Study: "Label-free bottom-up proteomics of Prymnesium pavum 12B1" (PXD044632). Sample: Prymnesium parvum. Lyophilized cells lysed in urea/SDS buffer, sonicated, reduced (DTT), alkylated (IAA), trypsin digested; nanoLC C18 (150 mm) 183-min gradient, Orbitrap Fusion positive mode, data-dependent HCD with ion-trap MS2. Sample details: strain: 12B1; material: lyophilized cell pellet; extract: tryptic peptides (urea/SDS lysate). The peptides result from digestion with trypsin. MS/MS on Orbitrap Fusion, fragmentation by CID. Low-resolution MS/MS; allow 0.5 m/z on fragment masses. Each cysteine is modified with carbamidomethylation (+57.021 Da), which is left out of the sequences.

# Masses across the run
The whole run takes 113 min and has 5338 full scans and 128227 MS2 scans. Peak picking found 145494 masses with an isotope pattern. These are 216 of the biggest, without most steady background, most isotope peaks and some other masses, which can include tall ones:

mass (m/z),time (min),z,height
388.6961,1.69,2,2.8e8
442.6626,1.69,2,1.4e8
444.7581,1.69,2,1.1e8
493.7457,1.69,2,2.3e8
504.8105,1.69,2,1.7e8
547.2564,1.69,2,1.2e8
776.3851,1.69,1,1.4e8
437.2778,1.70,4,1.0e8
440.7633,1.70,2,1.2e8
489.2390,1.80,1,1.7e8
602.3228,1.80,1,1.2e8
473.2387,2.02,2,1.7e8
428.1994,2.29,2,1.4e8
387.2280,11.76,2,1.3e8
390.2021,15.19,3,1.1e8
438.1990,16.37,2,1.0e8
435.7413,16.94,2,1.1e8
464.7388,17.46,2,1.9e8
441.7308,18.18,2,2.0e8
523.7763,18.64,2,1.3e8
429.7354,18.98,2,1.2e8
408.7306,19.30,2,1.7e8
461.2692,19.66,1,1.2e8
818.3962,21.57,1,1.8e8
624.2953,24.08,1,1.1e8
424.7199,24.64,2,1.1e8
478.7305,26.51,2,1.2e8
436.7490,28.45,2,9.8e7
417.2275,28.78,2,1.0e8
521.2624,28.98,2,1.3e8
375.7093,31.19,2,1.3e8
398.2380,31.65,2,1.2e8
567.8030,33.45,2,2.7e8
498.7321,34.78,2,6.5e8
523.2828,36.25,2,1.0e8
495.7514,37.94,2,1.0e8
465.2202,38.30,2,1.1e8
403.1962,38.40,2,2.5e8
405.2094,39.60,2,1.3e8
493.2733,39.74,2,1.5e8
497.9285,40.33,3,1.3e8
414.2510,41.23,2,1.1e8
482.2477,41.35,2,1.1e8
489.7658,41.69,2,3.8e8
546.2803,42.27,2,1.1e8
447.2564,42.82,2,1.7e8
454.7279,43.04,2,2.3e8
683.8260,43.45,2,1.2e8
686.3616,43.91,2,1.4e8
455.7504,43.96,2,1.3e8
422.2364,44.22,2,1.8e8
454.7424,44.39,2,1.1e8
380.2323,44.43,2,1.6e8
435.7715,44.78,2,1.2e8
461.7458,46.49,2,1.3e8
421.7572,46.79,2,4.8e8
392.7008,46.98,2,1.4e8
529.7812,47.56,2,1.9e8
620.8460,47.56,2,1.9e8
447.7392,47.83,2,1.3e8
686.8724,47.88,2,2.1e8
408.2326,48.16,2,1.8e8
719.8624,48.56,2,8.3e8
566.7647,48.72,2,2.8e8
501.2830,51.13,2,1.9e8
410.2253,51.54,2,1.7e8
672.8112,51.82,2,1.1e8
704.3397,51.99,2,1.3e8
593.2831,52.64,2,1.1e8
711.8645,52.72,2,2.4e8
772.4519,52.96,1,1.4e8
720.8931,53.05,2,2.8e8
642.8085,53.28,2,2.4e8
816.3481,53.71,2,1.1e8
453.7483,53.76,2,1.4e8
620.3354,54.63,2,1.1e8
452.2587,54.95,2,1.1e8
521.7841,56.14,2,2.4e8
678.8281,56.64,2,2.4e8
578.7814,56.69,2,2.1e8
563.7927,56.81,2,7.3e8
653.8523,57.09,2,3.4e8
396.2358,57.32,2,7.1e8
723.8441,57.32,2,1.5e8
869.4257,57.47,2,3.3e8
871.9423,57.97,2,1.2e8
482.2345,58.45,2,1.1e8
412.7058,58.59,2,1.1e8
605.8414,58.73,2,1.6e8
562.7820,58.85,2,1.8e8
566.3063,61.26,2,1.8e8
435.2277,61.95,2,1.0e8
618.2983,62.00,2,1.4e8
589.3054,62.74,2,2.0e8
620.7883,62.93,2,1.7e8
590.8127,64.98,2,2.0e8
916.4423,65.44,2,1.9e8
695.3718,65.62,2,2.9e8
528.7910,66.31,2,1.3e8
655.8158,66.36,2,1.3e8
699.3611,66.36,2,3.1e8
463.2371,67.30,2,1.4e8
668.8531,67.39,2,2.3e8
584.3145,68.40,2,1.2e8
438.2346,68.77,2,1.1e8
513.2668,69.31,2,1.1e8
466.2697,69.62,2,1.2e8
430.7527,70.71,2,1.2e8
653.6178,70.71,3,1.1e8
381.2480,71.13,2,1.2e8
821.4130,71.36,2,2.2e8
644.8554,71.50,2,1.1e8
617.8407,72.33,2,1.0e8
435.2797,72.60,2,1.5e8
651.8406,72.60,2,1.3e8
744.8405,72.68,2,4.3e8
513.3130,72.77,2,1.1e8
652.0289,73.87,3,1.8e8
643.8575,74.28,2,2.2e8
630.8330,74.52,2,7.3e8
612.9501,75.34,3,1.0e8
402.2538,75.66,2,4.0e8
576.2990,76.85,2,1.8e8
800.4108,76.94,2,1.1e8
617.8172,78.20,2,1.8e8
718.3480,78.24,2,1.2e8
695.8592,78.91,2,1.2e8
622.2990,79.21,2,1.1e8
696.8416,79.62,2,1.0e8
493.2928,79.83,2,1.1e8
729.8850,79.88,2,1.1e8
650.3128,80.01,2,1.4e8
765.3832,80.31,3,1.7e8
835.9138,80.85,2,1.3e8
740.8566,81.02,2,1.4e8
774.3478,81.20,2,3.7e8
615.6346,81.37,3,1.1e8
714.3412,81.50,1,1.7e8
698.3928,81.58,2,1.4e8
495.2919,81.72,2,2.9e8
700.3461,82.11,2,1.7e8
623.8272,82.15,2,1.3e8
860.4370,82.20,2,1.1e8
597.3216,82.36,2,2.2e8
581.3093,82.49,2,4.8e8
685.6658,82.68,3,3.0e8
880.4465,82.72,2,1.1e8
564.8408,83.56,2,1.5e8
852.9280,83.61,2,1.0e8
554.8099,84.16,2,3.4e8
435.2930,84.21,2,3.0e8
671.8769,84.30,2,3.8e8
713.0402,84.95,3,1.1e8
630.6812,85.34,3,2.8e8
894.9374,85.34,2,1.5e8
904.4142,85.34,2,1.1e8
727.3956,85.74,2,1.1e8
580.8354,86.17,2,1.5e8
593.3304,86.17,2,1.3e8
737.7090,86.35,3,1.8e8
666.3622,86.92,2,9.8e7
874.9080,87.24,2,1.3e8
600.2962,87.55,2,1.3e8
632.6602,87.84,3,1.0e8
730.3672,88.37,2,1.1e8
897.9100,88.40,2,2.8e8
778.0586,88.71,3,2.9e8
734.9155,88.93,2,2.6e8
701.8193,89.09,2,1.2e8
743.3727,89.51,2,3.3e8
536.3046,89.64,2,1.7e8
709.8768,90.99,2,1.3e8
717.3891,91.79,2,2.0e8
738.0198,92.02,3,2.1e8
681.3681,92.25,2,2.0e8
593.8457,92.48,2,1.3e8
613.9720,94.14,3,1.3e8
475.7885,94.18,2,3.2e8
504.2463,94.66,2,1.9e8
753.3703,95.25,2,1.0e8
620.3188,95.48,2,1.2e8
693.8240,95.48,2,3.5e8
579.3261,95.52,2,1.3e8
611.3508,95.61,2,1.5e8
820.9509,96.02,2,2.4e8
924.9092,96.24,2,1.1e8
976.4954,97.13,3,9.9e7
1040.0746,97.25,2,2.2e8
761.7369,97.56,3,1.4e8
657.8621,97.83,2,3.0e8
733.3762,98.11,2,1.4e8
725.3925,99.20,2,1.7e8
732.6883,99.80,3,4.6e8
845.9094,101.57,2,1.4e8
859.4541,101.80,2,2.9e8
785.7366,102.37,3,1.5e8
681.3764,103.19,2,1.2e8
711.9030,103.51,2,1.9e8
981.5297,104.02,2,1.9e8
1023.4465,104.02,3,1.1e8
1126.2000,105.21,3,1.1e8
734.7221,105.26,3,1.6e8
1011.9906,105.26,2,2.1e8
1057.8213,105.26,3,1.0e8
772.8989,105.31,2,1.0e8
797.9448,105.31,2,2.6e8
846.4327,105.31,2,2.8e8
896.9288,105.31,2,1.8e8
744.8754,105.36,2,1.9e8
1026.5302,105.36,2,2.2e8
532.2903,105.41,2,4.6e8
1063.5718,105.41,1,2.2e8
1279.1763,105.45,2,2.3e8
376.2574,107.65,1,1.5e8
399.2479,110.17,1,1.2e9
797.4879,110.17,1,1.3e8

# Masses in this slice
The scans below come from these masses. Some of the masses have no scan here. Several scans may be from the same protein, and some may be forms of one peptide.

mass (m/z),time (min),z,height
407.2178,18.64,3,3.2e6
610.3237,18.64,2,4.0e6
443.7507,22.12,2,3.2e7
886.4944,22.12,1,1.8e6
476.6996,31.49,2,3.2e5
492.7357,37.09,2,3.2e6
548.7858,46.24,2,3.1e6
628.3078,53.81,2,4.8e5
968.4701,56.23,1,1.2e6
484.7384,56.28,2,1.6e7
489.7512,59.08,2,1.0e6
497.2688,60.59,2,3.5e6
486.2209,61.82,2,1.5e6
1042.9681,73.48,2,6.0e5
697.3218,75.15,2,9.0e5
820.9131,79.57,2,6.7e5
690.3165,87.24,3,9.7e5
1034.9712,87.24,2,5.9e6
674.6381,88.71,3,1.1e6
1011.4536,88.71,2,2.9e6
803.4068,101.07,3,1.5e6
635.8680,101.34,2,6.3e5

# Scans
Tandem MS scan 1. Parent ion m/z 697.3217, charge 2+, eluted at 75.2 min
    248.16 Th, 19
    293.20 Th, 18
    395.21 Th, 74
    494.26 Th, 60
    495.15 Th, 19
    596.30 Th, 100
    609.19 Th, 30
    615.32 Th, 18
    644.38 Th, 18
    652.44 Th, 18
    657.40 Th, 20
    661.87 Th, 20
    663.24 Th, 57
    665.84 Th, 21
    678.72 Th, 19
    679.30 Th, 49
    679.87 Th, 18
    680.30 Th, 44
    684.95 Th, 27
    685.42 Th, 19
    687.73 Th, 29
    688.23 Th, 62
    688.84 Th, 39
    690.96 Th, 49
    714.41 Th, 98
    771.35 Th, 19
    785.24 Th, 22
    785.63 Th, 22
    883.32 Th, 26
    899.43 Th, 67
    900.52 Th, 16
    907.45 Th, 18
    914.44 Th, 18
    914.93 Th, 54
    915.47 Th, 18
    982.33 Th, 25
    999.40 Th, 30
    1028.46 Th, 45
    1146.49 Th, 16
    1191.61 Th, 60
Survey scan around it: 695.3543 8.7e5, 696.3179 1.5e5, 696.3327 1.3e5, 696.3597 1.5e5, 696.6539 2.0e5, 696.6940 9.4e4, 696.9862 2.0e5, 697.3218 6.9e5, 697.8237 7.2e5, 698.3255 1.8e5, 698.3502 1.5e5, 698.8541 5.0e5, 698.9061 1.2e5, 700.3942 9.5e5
Candidates:
* AMYENAGYVFTK [firm]
Source protein: GHMP kinase N-terminal domain-containing protein (AB1Y20_001671, A0AB34KCB5)
Identified fragments:
* 248.16 = y2
* 395.21 = y3
* 494.26 = y4
* 657.40 = y5
* 714.41 = y6
* 899.43 = y8
* 1028.46 = y9
* 1191.61 = y10
* 596.30 = y10²⁺
* 661.87 = y11²⁺
* 495.15 = b4
* 609.19 = b5
* 999.40 = b9
* 1146.49 = b10
* 663.24 = b6-NH3
* 883.32 = b8-NH3
* 982.33 = b9-NH3
* 688.23 = precursor-H2O²⁺
* 900.52 = y8 13C

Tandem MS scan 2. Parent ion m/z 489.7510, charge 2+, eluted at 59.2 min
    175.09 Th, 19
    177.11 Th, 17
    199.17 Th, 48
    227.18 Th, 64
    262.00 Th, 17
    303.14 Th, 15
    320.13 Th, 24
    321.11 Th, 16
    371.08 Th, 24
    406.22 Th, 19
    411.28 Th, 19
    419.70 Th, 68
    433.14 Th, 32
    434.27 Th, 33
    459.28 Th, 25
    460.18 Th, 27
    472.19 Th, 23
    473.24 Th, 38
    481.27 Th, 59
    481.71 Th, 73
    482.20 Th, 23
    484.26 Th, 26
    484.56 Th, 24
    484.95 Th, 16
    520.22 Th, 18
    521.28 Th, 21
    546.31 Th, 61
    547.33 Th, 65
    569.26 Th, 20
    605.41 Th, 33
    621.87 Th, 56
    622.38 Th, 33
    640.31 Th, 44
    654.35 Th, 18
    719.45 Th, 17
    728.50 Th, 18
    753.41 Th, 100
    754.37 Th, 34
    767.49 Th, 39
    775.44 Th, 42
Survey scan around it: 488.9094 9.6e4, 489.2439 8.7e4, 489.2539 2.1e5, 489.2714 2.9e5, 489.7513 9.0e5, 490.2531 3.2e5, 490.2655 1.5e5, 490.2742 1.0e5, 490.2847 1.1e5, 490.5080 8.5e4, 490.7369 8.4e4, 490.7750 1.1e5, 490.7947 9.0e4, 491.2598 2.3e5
Candidates:
* GFDISGVQR [firm]
Source protein: GHMP kinase N-terminal domain-containing protein (AB1Y20_001671, A0AB34KCB5)
Identified fragments:
* 175.09 = y1
* 303.14 = y2
* 459.28 = y4
* 546.31 = y5
* 320.13 = b3
* 433.14 = b4
* 520.22 = b5
* 177.11 = a2

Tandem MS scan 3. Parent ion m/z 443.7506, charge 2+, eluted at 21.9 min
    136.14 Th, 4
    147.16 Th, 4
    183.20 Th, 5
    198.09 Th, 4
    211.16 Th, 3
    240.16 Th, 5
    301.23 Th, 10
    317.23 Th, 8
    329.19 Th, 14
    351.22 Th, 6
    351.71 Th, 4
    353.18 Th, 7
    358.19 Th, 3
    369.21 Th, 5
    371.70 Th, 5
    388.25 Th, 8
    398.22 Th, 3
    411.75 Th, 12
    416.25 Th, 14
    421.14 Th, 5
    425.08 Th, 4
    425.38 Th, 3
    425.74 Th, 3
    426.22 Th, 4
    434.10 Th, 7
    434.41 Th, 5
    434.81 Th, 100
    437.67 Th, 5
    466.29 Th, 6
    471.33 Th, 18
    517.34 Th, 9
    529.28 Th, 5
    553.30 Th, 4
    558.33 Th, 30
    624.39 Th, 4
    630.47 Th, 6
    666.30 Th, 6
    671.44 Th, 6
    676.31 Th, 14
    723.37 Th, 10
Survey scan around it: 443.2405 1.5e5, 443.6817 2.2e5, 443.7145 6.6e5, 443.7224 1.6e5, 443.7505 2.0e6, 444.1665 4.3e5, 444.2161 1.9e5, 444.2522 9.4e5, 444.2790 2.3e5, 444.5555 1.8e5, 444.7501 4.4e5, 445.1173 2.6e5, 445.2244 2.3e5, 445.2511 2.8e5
Candidates:
* GSAISGPVAK [firm]
Source protein: 60S ribosomal protein L23 (AB1Y20_017528, A0AB34JNN7)
Identified fragments:
* 147.16 = y1
* 317.23 = y3
* 471.33 = y5
* 558.33 = y6
* 671.44 = y7
* 371.70 = y8²⁺
* 329.19 = b4
* 416.25 = b5
* 198.09 = b3-H2O
* 398.22 = b5-H2O
* 723.37 = b9-NH3
* 301.23 = a4
* 388.25 = a5
* 434.81 = precursor-H2O²⁺

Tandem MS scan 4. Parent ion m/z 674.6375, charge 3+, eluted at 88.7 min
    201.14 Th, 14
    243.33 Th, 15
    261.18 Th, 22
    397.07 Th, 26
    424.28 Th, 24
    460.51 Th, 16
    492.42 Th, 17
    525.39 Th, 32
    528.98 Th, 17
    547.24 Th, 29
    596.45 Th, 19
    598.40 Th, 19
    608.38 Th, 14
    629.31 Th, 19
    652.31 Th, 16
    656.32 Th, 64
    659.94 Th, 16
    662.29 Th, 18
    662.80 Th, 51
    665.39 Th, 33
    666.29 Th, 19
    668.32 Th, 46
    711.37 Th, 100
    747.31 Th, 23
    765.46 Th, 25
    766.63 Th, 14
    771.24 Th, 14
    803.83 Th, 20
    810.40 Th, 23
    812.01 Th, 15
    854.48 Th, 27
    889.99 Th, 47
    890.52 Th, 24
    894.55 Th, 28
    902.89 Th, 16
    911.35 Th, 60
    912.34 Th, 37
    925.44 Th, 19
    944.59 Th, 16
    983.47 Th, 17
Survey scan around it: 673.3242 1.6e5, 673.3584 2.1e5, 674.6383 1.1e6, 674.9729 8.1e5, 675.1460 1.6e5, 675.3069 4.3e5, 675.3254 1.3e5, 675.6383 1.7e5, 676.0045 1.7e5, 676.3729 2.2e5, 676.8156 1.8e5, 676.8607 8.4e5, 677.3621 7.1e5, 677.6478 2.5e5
Candidates:
* TVSSTASMFANDVDATYNK [firm]
Source protein: Uncharacterized protein (AB1Y20_011234, A0AB34IML3)
Identified fragments:
* 261.18 = y2
* 424.28 = y3
* 525.39 = y4
* 596.45 = y5
* 711.37 = y6
* 810.40 = y7
* 925.44 = y8
* 629.31 = y11²⁺
* 911.35 = y17²⁺
* 201.14 = b2
* 765.46 = b8
* 983.47 = b10
* 492.42 = b10²⁺
* 656.32 = b13²⁺
* 747.31 = b8-H2O
* 766.63 = b8 13C

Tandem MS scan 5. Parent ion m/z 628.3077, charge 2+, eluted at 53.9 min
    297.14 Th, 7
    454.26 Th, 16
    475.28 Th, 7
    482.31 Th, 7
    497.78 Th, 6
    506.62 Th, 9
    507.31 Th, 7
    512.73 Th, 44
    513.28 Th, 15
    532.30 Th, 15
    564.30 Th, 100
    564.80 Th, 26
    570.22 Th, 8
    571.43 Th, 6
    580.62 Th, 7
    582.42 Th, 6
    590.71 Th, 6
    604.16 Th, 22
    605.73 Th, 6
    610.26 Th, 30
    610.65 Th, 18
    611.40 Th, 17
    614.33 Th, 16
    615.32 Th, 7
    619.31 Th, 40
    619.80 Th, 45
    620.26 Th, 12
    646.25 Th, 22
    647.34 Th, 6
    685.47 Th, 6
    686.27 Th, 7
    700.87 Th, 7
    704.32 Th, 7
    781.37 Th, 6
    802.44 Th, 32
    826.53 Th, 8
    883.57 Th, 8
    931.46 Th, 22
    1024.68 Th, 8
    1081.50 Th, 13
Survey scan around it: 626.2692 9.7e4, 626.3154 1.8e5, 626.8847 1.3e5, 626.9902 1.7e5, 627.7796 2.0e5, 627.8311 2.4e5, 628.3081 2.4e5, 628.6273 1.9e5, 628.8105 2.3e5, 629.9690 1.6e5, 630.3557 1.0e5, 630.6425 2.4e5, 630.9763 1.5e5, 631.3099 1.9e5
Candidates:
* GAPVEGVNGNWR [firm]
Source protein: RanBP2-type domain-containing protein (AB1Y20_010233, A0AB34K7E3)
Identified fragments:
* 475.28 = y3
* 532.30 = y4
* 646.25 = y5
* 802.44 = y7
* 931.46 = y8
* 564.30 = y10²⁺
* 454.26 = b5
* 610.26 = b7
* 781.37 = b9
* 1081.50 = b11
* 297.14 = a4
* 582.42 = a7
* 619.80 = precursor-H2O²⁺
* 647.34 = y5 13C

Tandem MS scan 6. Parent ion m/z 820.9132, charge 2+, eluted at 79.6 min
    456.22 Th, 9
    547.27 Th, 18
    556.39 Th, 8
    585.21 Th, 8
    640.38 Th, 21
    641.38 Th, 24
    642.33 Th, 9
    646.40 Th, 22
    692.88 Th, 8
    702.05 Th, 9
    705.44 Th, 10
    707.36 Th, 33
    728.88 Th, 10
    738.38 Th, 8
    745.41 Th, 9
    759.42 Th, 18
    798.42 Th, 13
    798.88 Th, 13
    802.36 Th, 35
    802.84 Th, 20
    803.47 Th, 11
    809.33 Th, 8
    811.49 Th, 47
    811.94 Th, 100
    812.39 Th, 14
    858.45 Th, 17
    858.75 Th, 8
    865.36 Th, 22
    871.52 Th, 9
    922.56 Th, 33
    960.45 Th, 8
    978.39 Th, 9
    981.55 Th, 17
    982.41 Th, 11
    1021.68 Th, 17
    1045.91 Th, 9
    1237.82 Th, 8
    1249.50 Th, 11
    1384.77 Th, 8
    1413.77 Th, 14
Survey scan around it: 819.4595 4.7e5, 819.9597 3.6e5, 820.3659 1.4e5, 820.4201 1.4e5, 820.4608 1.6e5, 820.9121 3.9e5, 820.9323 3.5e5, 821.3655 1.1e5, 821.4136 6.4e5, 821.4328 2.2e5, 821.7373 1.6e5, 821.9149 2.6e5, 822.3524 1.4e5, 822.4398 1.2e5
Candidates:
* QQFSEVYLVTNANK [firm]
Source protein: GHMP kinase N-terminal domain-containing protein (AB1Y20_001671, A0AB34KCB5)
Identified fragments:
* 547.27 = y5
* 646.40 = y6
* 759.42 = y7
* 922.56 = y8
* 1021.68 = y9
* 1237.82 = y11
* 1384.77 = y12
* 692.88 = y12²⁺
* 865.36 = b7-NH3
* 978.39 = b8-NH3
* 811.94 = precursor-H2O²⁺

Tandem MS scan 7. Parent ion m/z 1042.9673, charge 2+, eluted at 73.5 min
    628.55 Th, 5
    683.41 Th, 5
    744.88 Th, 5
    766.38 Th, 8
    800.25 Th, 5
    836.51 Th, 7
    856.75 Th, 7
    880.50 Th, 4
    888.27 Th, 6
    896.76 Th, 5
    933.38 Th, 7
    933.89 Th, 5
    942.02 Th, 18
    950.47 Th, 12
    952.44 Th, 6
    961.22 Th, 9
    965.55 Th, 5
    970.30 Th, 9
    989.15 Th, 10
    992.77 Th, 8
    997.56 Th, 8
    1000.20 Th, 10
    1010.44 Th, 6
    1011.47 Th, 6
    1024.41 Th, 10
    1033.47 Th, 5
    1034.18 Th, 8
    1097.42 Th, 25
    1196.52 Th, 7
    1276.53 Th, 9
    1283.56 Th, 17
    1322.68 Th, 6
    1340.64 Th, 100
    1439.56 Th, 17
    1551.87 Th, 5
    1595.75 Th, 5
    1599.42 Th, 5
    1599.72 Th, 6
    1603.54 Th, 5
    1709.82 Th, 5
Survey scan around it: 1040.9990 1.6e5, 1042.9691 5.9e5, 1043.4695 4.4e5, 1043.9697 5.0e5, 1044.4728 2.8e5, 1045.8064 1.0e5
Candidates:
* TTLGLCVGSVM[+15.9949]NCADNTGAK [firm]
Source protein: 60S ribosomal protein L23 (AB1Y20_017528, A0AB34JNN7)
Identified fragments:
* 836.51 = y8
* 950.47 = y9
* 1097.42 = y10
* 1196.52 = y11
* 1283.56 = y12
* 1340.64 = y13
* 1439.56 = y14
* 1599.72 = y15
* 942.02 = y18²⁺
* 1595.75 = b15
* 1709.82 = b16
* 933.38 = y9-NH3
* 1322.68 = y13-H2O
* 1034.18 = precursor-H2O²⁺

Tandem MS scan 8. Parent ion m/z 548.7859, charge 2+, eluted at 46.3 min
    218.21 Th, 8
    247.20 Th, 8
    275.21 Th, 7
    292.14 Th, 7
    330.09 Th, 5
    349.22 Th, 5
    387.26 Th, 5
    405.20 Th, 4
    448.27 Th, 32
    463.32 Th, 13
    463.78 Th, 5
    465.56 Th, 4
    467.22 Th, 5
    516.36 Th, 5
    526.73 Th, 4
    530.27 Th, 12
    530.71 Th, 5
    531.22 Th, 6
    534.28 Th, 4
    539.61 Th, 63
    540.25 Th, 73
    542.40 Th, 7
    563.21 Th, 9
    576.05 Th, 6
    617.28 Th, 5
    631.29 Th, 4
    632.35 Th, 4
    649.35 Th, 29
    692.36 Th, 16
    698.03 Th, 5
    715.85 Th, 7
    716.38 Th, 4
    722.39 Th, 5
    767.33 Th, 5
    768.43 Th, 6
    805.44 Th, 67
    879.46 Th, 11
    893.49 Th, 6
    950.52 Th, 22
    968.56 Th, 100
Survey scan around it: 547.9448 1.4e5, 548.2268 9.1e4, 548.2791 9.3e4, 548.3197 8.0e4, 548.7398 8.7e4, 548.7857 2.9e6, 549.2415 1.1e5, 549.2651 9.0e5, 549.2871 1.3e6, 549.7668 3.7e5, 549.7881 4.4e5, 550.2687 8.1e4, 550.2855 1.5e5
Candidates:
* KYLEDVMAK [firm]
Source protein: 60S ribosomal protein L17 (AB1Y20_017522, A0AB34JNP1)
Identified fragments:
* 218.21 = y2
* 349.22 = y3
* 448.27 = y4
* 563.21 = y5
* 692.36 = y6
* 805.44 = y7
* 968.56 = y8
* 292.14 = b2
* 405.20 = b3
* 534.28 = b4
* 649.35 = b5
* 879.46 = b7
* 950.52 = b8
* 275.21 = b2-NH3
* 387.26 = b3-H2O
* 516.36 = b4-H2O
* 631.29 = b5-H2O
* 540.25 = precursor-H2O²⁺

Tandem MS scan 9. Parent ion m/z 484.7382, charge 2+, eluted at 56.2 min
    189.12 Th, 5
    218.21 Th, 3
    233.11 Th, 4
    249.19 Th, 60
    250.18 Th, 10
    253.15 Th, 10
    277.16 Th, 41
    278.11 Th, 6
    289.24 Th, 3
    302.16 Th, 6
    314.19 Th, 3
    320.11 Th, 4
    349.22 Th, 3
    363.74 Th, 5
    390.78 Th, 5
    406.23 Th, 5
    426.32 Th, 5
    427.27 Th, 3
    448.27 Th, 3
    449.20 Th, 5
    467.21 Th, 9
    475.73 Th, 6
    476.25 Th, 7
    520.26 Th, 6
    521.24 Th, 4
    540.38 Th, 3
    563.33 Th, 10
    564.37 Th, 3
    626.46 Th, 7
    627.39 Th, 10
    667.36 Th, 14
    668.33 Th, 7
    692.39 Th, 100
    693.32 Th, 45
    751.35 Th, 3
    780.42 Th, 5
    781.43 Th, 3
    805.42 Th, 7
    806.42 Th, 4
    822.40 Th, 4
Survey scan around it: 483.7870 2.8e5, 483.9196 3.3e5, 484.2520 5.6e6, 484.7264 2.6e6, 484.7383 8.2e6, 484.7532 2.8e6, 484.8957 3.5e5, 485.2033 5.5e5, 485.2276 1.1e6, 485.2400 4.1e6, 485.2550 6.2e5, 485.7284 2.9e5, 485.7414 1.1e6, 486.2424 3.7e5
Relative to scan 8, this peptide measures about 128.10 Da lighter. Recurring here: scan 8's y2, y3, y4, y5, y6 and y7. Shifted by that mass: scan 8's b3 to 277.16 (b2 here), b4 to 406.23 (b3 here), b5 to 521.24 (b4 here), b7 to 751.35 (b6 here), b8 to 822.40 (b7 here).
Candidates:
* YLEDVMAK [firm]
Source protein: 60S ribosomal protein L17 (AB1Y20_017522, A0AB34JNP1)
Identified fragments:
* 218.21 = y2
* 349.22 = y3
* 448.27 = y4
* 563.33 = y5
* 692.39 = y6
* 805.42 = y7
* 277.16 = b2
* 406.23 = b3
* 521.24 = b4
* 751.35 = b6
* 822.40 = b7
* 249.19 = a2
* 475.73 = precursor-H2O²⁺
* 564.37 = y5 13C
* 693.32 = y6 13C
* 806.42 = y7 13C

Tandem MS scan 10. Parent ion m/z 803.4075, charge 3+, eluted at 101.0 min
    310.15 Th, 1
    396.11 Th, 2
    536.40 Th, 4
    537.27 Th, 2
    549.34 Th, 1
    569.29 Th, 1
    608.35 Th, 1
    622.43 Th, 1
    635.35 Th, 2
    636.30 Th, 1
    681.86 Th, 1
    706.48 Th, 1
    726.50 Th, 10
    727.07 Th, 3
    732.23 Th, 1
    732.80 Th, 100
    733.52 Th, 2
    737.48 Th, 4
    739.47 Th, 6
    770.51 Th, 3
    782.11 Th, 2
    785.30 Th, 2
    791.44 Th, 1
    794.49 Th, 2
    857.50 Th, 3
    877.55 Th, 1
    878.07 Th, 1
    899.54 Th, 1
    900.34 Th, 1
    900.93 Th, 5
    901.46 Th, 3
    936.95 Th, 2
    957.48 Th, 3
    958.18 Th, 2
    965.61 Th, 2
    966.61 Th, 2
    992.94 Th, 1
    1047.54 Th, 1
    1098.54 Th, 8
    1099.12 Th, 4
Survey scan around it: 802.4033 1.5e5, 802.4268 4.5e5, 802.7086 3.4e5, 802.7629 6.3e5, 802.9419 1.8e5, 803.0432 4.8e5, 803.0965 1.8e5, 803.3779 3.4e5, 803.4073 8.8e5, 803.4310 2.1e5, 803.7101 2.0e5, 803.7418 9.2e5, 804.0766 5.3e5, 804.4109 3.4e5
Candidates:
* LVPNALSDPNDFGSLADLHGISR [good]
Source protein: GHMP kinase N-terminal domain-containing protein (AB1Y20_001671, A0AB34KCB5)
Identified fragments:
* 857.50 = y16²⁺
* 900.93 = y17²⁺
* 957.48 = y18²⁺
* 1098.54 = y21²⁺
* 732.80 = y21³⁺

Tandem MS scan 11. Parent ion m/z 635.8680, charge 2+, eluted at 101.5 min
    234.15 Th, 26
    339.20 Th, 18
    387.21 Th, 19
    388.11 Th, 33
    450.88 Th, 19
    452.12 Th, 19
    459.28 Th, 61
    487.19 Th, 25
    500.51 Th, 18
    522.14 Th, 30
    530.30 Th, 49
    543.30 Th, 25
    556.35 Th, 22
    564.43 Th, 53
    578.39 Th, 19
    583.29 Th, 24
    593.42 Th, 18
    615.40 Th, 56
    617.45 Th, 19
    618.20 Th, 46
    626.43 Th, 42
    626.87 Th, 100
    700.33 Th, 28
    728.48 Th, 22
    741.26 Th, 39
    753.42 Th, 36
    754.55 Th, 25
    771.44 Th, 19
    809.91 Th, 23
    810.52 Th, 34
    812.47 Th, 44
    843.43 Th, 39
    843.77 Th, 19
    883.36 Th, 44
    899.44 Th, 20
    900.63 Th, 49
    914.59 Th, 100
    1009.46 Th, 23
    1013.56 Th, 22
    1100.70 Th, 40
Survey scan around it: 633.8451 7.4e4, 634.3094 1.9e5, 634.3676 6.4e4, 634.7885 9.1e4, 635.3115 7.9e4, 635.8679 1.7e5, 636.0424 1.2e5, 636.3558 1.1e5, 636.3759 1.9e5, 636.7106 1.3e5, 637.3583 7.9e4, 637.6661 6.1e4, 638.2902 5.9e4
Candidates:
* IGSVADLDLVLR [firm]
Source protein: GHMP kinase N-terminal domain-containing protein (AB1Y20_001671, A0AB34KCB5)
Identified fragments:
* 387.21 = y3
* 500.51 = y4
* 615.40 = y5
* 728.48 = y6
* 843.43 = y7
* 914.59 = y8
* 1013.56 = y9
* 1100.70 = y10
* 543.30 = b6
* 771.44 = b8
* 339.20 = b4-H2O
* 753.42 = b8-H2O
* 626.87 = precursor-H2O²⁺

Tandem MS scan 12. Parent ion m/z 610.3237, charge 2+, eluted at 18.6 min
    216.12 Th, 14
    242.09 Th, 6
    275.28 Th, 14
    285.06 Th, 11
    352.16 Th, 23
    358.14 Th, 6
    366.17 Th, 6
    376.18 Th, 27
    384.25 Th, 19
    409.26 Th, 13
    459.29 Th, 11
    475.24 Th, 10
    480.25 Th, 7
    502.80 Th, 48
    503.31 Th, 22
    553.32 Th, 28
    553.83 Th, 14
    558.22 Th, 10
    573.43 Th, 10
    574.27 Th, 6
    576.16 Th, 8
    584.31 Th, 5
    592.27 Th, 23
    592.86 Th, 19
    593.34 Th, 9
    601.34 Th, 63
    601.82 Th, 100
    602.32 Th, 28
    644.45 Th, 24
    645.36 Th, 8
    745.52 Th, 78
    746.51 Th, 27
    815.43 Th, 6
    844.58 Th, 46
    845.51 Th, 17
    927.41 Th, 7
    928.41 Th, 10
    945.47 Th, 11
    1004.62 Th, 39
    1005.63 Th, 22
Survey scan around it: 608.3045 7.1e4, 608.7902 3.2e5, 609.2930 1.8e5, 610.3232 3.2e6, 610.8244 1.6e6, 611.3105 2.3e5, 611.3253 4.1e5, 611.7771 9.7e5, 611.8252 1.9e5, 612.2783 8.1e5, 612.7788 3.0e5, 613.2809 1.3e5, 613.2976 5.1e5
Candidates:
* NTCVTANAIKK [firm]
Source protein: 60S ribosomal protein L17 (AB1Y20_017522, A0AB34JNP1)
Identified fragments:
* 275.28 = y2
* 459.29 = y4
* 573.43 = y5
* 644.45 = y6
* 745.52 = y7
* 844.58 = y8
* 1004.62 = y9
* 502.80 = y9²⁺
* 553.32 = y10²⁺
* 216.12 = b2
* 376.18 = b3
* 475.24 = b4
* 576.16 = b5
* 945.47 = b9
* 358.14 = b3-H2O
* 558.22 = b5-H2O
* 815.43 = b8-NH3
* 927.41 = b9-H2O
* 928.41 = b9-NH3
* 601.82 = precursor-H2O²⁺
* 645.36 = y6 13C
* 746.51 = y7 13C
* 845.51 = y8 13C
* 1005.63 = y9 13C

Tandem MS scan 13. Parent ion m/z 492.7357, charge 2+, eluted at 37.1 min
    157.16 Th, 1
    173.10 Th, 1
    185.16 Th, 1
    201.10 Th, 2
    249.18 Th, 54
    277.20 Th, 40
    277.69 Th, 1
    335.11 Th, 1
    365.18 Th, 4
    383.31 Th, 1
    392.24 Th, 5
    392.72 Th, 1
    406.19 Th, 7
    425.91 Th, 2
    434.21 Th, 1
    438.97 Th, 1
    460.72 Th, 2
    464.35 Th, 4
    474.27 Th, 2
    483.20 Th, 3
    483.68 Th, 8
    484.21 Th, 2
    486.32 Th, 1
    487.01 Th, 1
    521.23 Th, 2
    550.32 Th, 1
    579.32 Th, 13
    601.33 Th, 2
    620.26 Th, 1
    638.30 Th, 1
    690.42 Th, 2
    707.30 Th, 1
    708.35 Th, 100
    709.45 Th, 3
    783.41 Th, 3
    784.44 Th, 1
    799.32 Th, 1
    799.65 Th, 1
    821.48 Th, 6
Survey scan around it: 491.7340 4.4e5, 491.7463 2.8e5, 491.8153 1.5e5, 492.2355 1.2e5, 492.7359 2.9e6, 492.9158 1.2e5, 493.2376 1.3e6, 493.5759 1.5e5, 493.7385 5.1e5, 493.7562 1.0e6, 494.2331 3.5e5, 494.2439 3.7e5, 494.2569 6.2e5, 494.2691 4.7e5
Relative to scan 9, the neutral mass is about 16.00 Da heavier. Shared peaks include scan 9's b2, b3 and b4. Shifted by that mass: scan 9's y3 to 365.18, y4 to 464.35, y5 to 579.32, y6 to 708.35, y7 to 821.48.
Candidates:
* YLEDVM[+15.9949]AK [firm]
Source protein: 60S ribosomal protein L17 (AB1Y20_017522, A0AB34JNP1)
Identified fragments:
* 365.18 = y3
* 464.35 = y4
* 579.32 = y5
* 708.35 = y6
* 821.48 = y7
* 277.20 = b2
* 406.19 = b3
* 521.23 = b4
* 690.42 = y6-H2O
* 249.18 = a2
* 483.68 = precursor-H2O²⁺
* 709.45 = y6 13C

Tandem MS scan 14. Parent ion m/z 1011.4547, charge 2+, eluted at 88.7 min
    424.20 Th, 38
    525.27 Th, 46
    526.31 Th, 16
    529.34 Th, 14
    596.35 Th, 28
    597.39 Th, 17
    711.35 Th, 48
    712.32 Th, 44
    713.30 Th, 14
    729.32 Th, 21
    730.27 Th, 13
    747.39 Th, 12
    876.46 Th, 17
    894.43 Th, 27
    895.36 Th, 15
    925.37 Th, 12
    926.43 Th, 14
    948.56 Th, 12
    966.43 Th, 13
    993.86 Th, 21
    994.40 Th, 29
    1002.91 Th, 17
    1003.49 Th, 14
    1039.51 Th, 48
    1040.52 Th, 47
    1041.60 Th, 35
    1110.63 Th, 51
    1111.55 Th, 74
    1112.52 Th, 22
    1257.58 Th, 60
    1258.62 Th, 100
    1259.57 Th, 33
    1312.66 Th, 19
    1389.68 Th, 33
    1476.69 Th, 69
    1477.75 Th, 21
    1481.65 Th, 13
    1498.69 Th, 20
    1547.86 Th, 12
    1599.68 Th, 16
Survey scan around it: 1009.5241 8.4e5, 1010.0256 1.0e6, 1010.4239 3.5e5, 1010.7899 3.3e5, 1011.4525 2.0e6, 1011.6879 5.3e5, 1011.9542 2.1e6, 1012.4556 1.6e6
The same neutral mass as scan 4, in a different charge state and at about the same time. Shared peaks include scan 4's y3, y4, y5, y6 and y8.
Candidates:
* TVSSTASMFANDVDATYNK [good]
Source protein: Uncharacterized protein (AB1Y20_011234, A0AB34IML3)
Identified fragments:
* 424.20 = y3
* 525.27 = y4
* 596.35 = y5
* 711.35 = y6
* 925.37 = y8
* 1039.51 = y9
* 1110.63 = y10
* 1257.58 = y11
* 729.32 = y13-H2O²⁺
* 529.34 = b6-H2O
* 747.39 = b8-H2O
* 894.43 = b9-H2O
* 526.31 = y4 13C
* 895.36 = b9-H2O 13C

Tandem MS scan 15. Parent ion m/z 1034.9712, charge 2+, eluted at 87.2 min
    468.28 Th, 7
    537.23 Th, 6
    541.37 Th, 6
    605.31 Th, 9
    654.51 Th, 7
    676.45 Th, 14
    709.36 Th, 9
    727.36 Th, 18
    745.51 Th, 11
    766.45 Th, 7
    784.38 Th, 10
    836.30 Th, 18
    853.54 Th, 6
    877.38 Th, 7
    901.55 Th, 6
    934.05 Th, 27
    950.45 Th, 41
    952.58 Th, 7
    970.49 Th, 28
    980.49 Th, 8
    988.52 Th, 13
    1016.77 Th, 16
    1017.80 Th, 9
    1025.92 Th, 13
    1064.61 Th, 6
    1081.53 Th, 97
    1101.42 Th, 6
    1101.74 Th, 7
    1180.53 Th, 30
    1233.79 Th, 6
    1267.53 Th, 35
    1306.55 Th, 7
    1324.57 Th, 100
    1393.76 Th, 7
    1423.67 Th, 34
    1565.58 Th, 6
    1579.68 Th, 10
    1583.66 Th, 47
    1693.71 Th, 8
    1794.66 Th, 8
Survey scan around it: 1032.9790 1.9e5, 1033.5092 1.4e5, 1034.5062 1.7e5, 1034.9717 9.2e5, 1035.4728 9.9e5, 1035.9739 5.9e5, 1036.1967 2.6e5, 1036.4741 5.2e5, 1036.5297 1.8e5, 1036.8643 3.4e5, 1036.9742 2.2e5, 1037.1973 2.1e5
Compared with scan 7, this peptide measures about 15.99 Da lighter. Shared peaks include that scan's y8 and y9. Moved by the same mass: that scan's b15 to 1579.68, b16 to 1693.71, y10 to 1081.53, y11 to 1180.53, y12 to 1267.53.
Candidates:
* TTLGLCVGSVMNCADNTGAK [firm]
Source protein: 60S ribosomal protein L23 (AB1Y20_017528, A0AB34JNN7)
Identified fragments:
* 605.31 = y6
* 676.45 = y7
* 836.30 = y8
* 950.45 = y9
* 1081.53 = y10
* 541.37 = y10²⁺
* 1180.53 = y11
* 1267.53 = y12
* 1324.57 = y13
* 1423.67 = y14
* 1583.66 = y15
* 877.38 = y17²⁺
* 934.05 = y18²⁺
* 745.51 = b7
* 988.52 = b10
* 1233.79 = b12
* 1393.76 = b13
* 1579.68 = b15
* 1693.71 = b16
* 1794.66 = b17
* 1306.55 = y13-H2O
* 1565.58 = y15-H2O
* 468.28 = b5-H2O
* 727.36 = b7-H2O
* 784.38 = b8-H2O
* 970.49 = b10-H2O
* 1101.74 = b11-H2O
* 1025.92 = precursor-H2O²⁺

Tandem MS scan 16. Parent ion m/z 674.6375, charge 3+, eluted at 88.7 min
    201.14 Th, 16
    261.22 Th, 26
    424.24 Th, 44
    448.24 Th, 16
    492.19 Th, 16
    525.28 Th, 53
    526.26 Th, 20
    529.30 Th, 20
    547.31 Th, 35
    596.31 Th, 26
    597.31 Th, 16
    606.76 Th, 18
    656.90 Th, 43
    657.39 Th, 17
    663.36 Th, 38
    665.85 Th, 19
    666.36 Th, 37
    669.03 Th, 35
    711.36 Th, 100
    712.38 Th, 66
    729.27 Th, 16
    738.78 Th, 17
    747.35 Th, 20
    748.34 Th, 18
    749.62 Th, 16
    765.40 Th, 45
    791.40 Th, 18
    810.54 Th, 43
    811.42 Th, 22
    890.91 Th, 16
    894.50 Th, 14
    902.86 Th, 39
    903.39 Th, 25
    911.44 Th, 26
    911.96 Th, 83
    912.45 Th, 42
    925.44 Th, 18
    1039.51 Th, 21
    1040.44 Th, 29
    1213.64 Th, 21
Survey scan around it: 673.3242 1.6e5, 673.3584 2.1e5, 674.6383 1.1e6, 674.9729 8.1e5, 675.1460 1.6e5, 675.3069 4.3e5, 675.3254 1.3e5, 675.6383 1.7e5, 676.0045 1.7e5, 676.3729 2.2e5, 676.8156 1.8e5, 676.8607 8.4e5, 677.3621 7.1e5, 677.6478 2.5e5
The same precursor as scan 4 and at about the same time. Recurring here: that scan's y2, y3, y4, y5, y6, y7, y8 and y17²⁺.
Candidates:
* TVSSTASMFANDVDATYNK [firm]
Source protein: Uncharacterized protein (AB1Y20_011234, A0AB34IML3)
Identified fragments:
* 261.22 = y2
* 424.24 = y3
* 525.28 = y4
* 596.31 = y5
* 711.36 = y6
* 810.54 = y7
* 925.44 = y8
* 1039.51 = y9
* 738.78 = y13²⁺
* 911.44 = y17²⁺
* 201.14 = b2
* 547.31 = b6
* 765.40 = b8
* 912.45 = b9
* 492.19 = b10²⁺
* 606.76 = b12²⁺
* 749.62 = b15²⁺
* 529.30 = b6-H2O
* 747.35 = b8-H2O
* 894.50 = b9-H2O
* 669.03 = precursor-H2O³⁺
* 526.26 = y4 13C
* 811.42 = y7 13C

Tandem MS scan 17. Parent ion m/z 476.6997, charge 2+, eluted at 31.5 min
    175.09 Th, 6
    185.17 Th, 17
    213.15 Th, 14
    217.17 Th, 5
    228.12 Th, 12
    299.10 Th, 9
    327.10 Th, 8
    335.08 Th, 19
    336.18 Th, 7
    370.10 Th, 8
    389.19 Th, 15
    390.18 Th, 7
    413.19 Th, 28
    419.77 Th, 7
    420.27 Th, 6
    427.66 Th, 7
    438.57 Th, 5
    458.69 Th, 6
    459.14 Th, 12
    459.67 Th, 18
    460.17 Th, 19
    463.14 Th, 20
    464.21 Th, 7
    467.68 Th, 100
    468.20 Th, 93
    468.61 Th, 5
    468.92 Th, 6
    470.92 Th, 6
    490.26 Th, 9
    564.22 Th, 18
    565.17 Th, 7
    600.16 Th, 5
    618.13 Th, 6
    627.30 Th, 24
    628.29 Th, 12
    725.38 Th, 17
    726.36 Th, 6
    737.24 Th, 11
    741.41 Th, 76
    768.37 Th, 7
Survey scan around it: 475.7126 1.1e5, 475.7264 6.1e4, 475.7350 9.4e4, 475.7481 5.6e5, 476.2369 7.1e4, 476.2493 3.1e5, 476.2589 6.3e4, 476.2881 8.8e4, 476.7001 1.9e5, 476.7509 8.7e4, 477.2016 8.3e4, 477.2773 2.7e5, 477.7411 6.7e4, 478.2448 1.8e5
Candidates:
* [+27.9949]-MTGATQCR [good]
Source protein: 60S ribosomal protein L17 (AB1Y20_017522, A0AB34JNP1)
Identified fragments:
* 175.09 = y1
* 335.08 = y2
* 463.14 = y3
* 564.22 = y4
* 389.19 = b4
* 490.26 = b5
* 618.13 = b6
* 600.16 = b6-H2O
* 467.68 = precursor-H2O²⁺
* 464.21 = y3 13C
* 565.17 = y4 13C

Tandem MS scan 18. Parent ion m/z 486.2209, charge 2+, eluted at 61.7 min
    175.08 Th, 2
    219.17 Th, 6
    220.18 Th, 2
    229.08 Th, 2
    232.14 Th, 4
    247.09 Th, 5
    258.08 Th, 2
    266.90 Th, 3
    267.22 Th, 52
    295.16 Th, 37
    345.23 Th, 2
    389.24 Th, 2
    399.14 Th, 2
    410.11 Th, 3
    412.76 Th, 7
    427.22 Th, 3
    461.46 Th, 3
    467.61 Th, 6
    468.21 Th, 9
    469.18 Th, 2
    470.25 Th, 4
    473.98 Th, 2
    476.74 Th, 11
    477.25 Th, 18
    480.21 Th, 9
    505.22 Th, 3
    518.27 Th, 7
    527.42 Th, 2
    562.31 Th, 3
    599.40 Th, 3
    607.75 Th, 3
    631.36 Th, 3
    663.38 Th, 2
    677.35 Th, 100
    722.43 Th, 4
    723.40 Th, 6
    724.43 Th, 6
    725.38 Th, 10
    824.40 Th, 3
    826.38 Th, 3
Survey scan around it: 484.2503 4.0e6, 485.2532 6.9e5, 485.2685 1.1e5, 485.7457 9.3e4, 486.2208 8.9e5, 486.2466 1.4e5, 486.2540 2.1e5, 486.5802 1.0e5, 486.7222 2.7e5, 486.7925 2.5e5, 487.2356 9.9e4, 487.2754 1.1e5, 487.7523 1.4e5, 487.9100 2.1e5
Candidates:
* FFN[+0.9840]GCIGR [firm]
Source protein: 60S ribosomal protein L17 (AB1Y20_017522, A0AB34JNP1)
Identified fragments:
* 175.08 = y1
* 232.14 = y2
* 345.23 = y3
* 505.22 = y4
* 562.31 = y5
* 677.35 = y6
* 824.40 = y7
* 412.76 = y7²⁺
* 295.16 = b2
* 410.11 = b3
* 722.43 = b6-H2O
* 723.40 = b6-NH3
* 267.22 = a2
* 477.25 = precursor-H2O²⁺

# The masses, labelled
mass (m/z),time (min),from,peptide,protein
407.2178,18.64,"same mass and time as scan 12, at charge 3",NTCVTANAIKK,60S ribosomal protein L17 (A0AB34JNP1)
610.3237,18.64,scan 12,NTCVTANAIKK,60S ribosomal protein L17 (A0AB34JNP1)
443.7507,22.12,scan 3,GSAISGPVAK,60S ribosomal protein L23 (A0AB34JNN7)
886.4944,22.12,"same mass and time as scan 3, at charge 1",GSAISGPVAK,60S ribosomal protein L23 (A0AB34JNN7)
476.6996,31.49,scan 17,[+27.9949]-MTGATQCR,60S ribosomal protein L17 (A0AB34JNP1)
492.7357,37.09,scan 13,YLEDVM[+15.9949]AK,60S ribosomal protein L17 (A0AB34JNP1)
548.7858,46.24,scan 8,KYLEDVMAK,60S ribosomal protein L17 (A0AB34JNP1)
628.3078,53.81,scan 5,GAPVEGVNGNWR,RanBP2-type domain-containing protein (A0AB34K7E3)
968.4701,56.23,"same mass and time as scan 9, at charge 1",YLEDVMAK,60S ribosomal protein L17 (A0AB34JNP1)
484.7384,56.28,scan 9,YLEDVMAK,60S ribosomal protein L17 (A0AB34JNP1)
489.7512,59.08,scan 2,GFDISGVQR,GHMP kinase N-terminal domain-containing protein (A0AB34KCB5)
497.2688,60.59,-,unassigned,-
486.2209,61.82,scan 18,FFN[+0.9840]GCIGR,60S ribosomal protein L17 (A0AB34JNP1)
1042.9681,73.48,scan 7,TTLGLCVGSVM[+15.9949]NCADNTGAK,60S ribosomal protein L23 (A0AB34JNN7)
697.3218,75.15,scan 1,AMYENAGYVFTK,GHMP kinase N-terminal domain-containing protein (A0AB34KCB5)
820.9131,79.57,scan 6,QQFSEVYLVTNANK,GHMP kinase N-terminal domain-containing protein (A0AB34KCB5)
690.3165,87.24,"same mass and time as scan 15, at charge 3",TTLGLCVGSVMNCADNTGAK,60S ribosomal protein L23 (A0AB34JNN7)
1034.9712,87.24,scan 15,TTLGLCVGSVMNCADNTGAK,60S ribosomal protein L23 (A0AB34JNN7)
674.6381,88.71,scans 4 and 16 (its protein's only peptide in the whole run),TVSSTASMFANDVDATYNK,Uncharacterized protein (A0AB34IML3) (rests on one peptide)
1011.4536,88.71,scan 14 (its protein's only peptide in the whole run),TVSSTASMFANDVDATYNK,Uncharacterized protein (A0AB34IML3) (rests on one peptide)
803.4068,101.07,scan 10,LVPNALSDPNDFGSLADLHGISR,GHMP kinase N-terminal domain-containing protein (A0AB34KCB5)
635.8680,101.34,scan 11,IGSVADLDLVLR,GHMP kinase N-terminal domain-containing protein (A0AB34KCB5)

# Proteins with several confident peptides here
- Scans 1, 2, 6, 10 and 11: 5 peptides of GHMP kinase N-terminal domain-containing protein (AB1Y20_001671, A0AB34KCB5). These scans cover residues 59-72, 102-113, 134-142, 323-345 and 598-609 of its 619 residues.
- Scans 3, 7 and 15: 2 peptides of 60S ribosomal protein L23 (AB1Y20_017528, A0AB34JNN7). These scans cover residues 16-35 and 115-124 of its 141 residues.
- Scans 8, 9, 12, 13, 17 and 18: 5 peptides of 60S ribosomal protein L17 (AB1Y20_017522, A0AB34JNP1). These scans cover residues 28-38, 46-54, 62-69 and 75-82 of its 185 residues.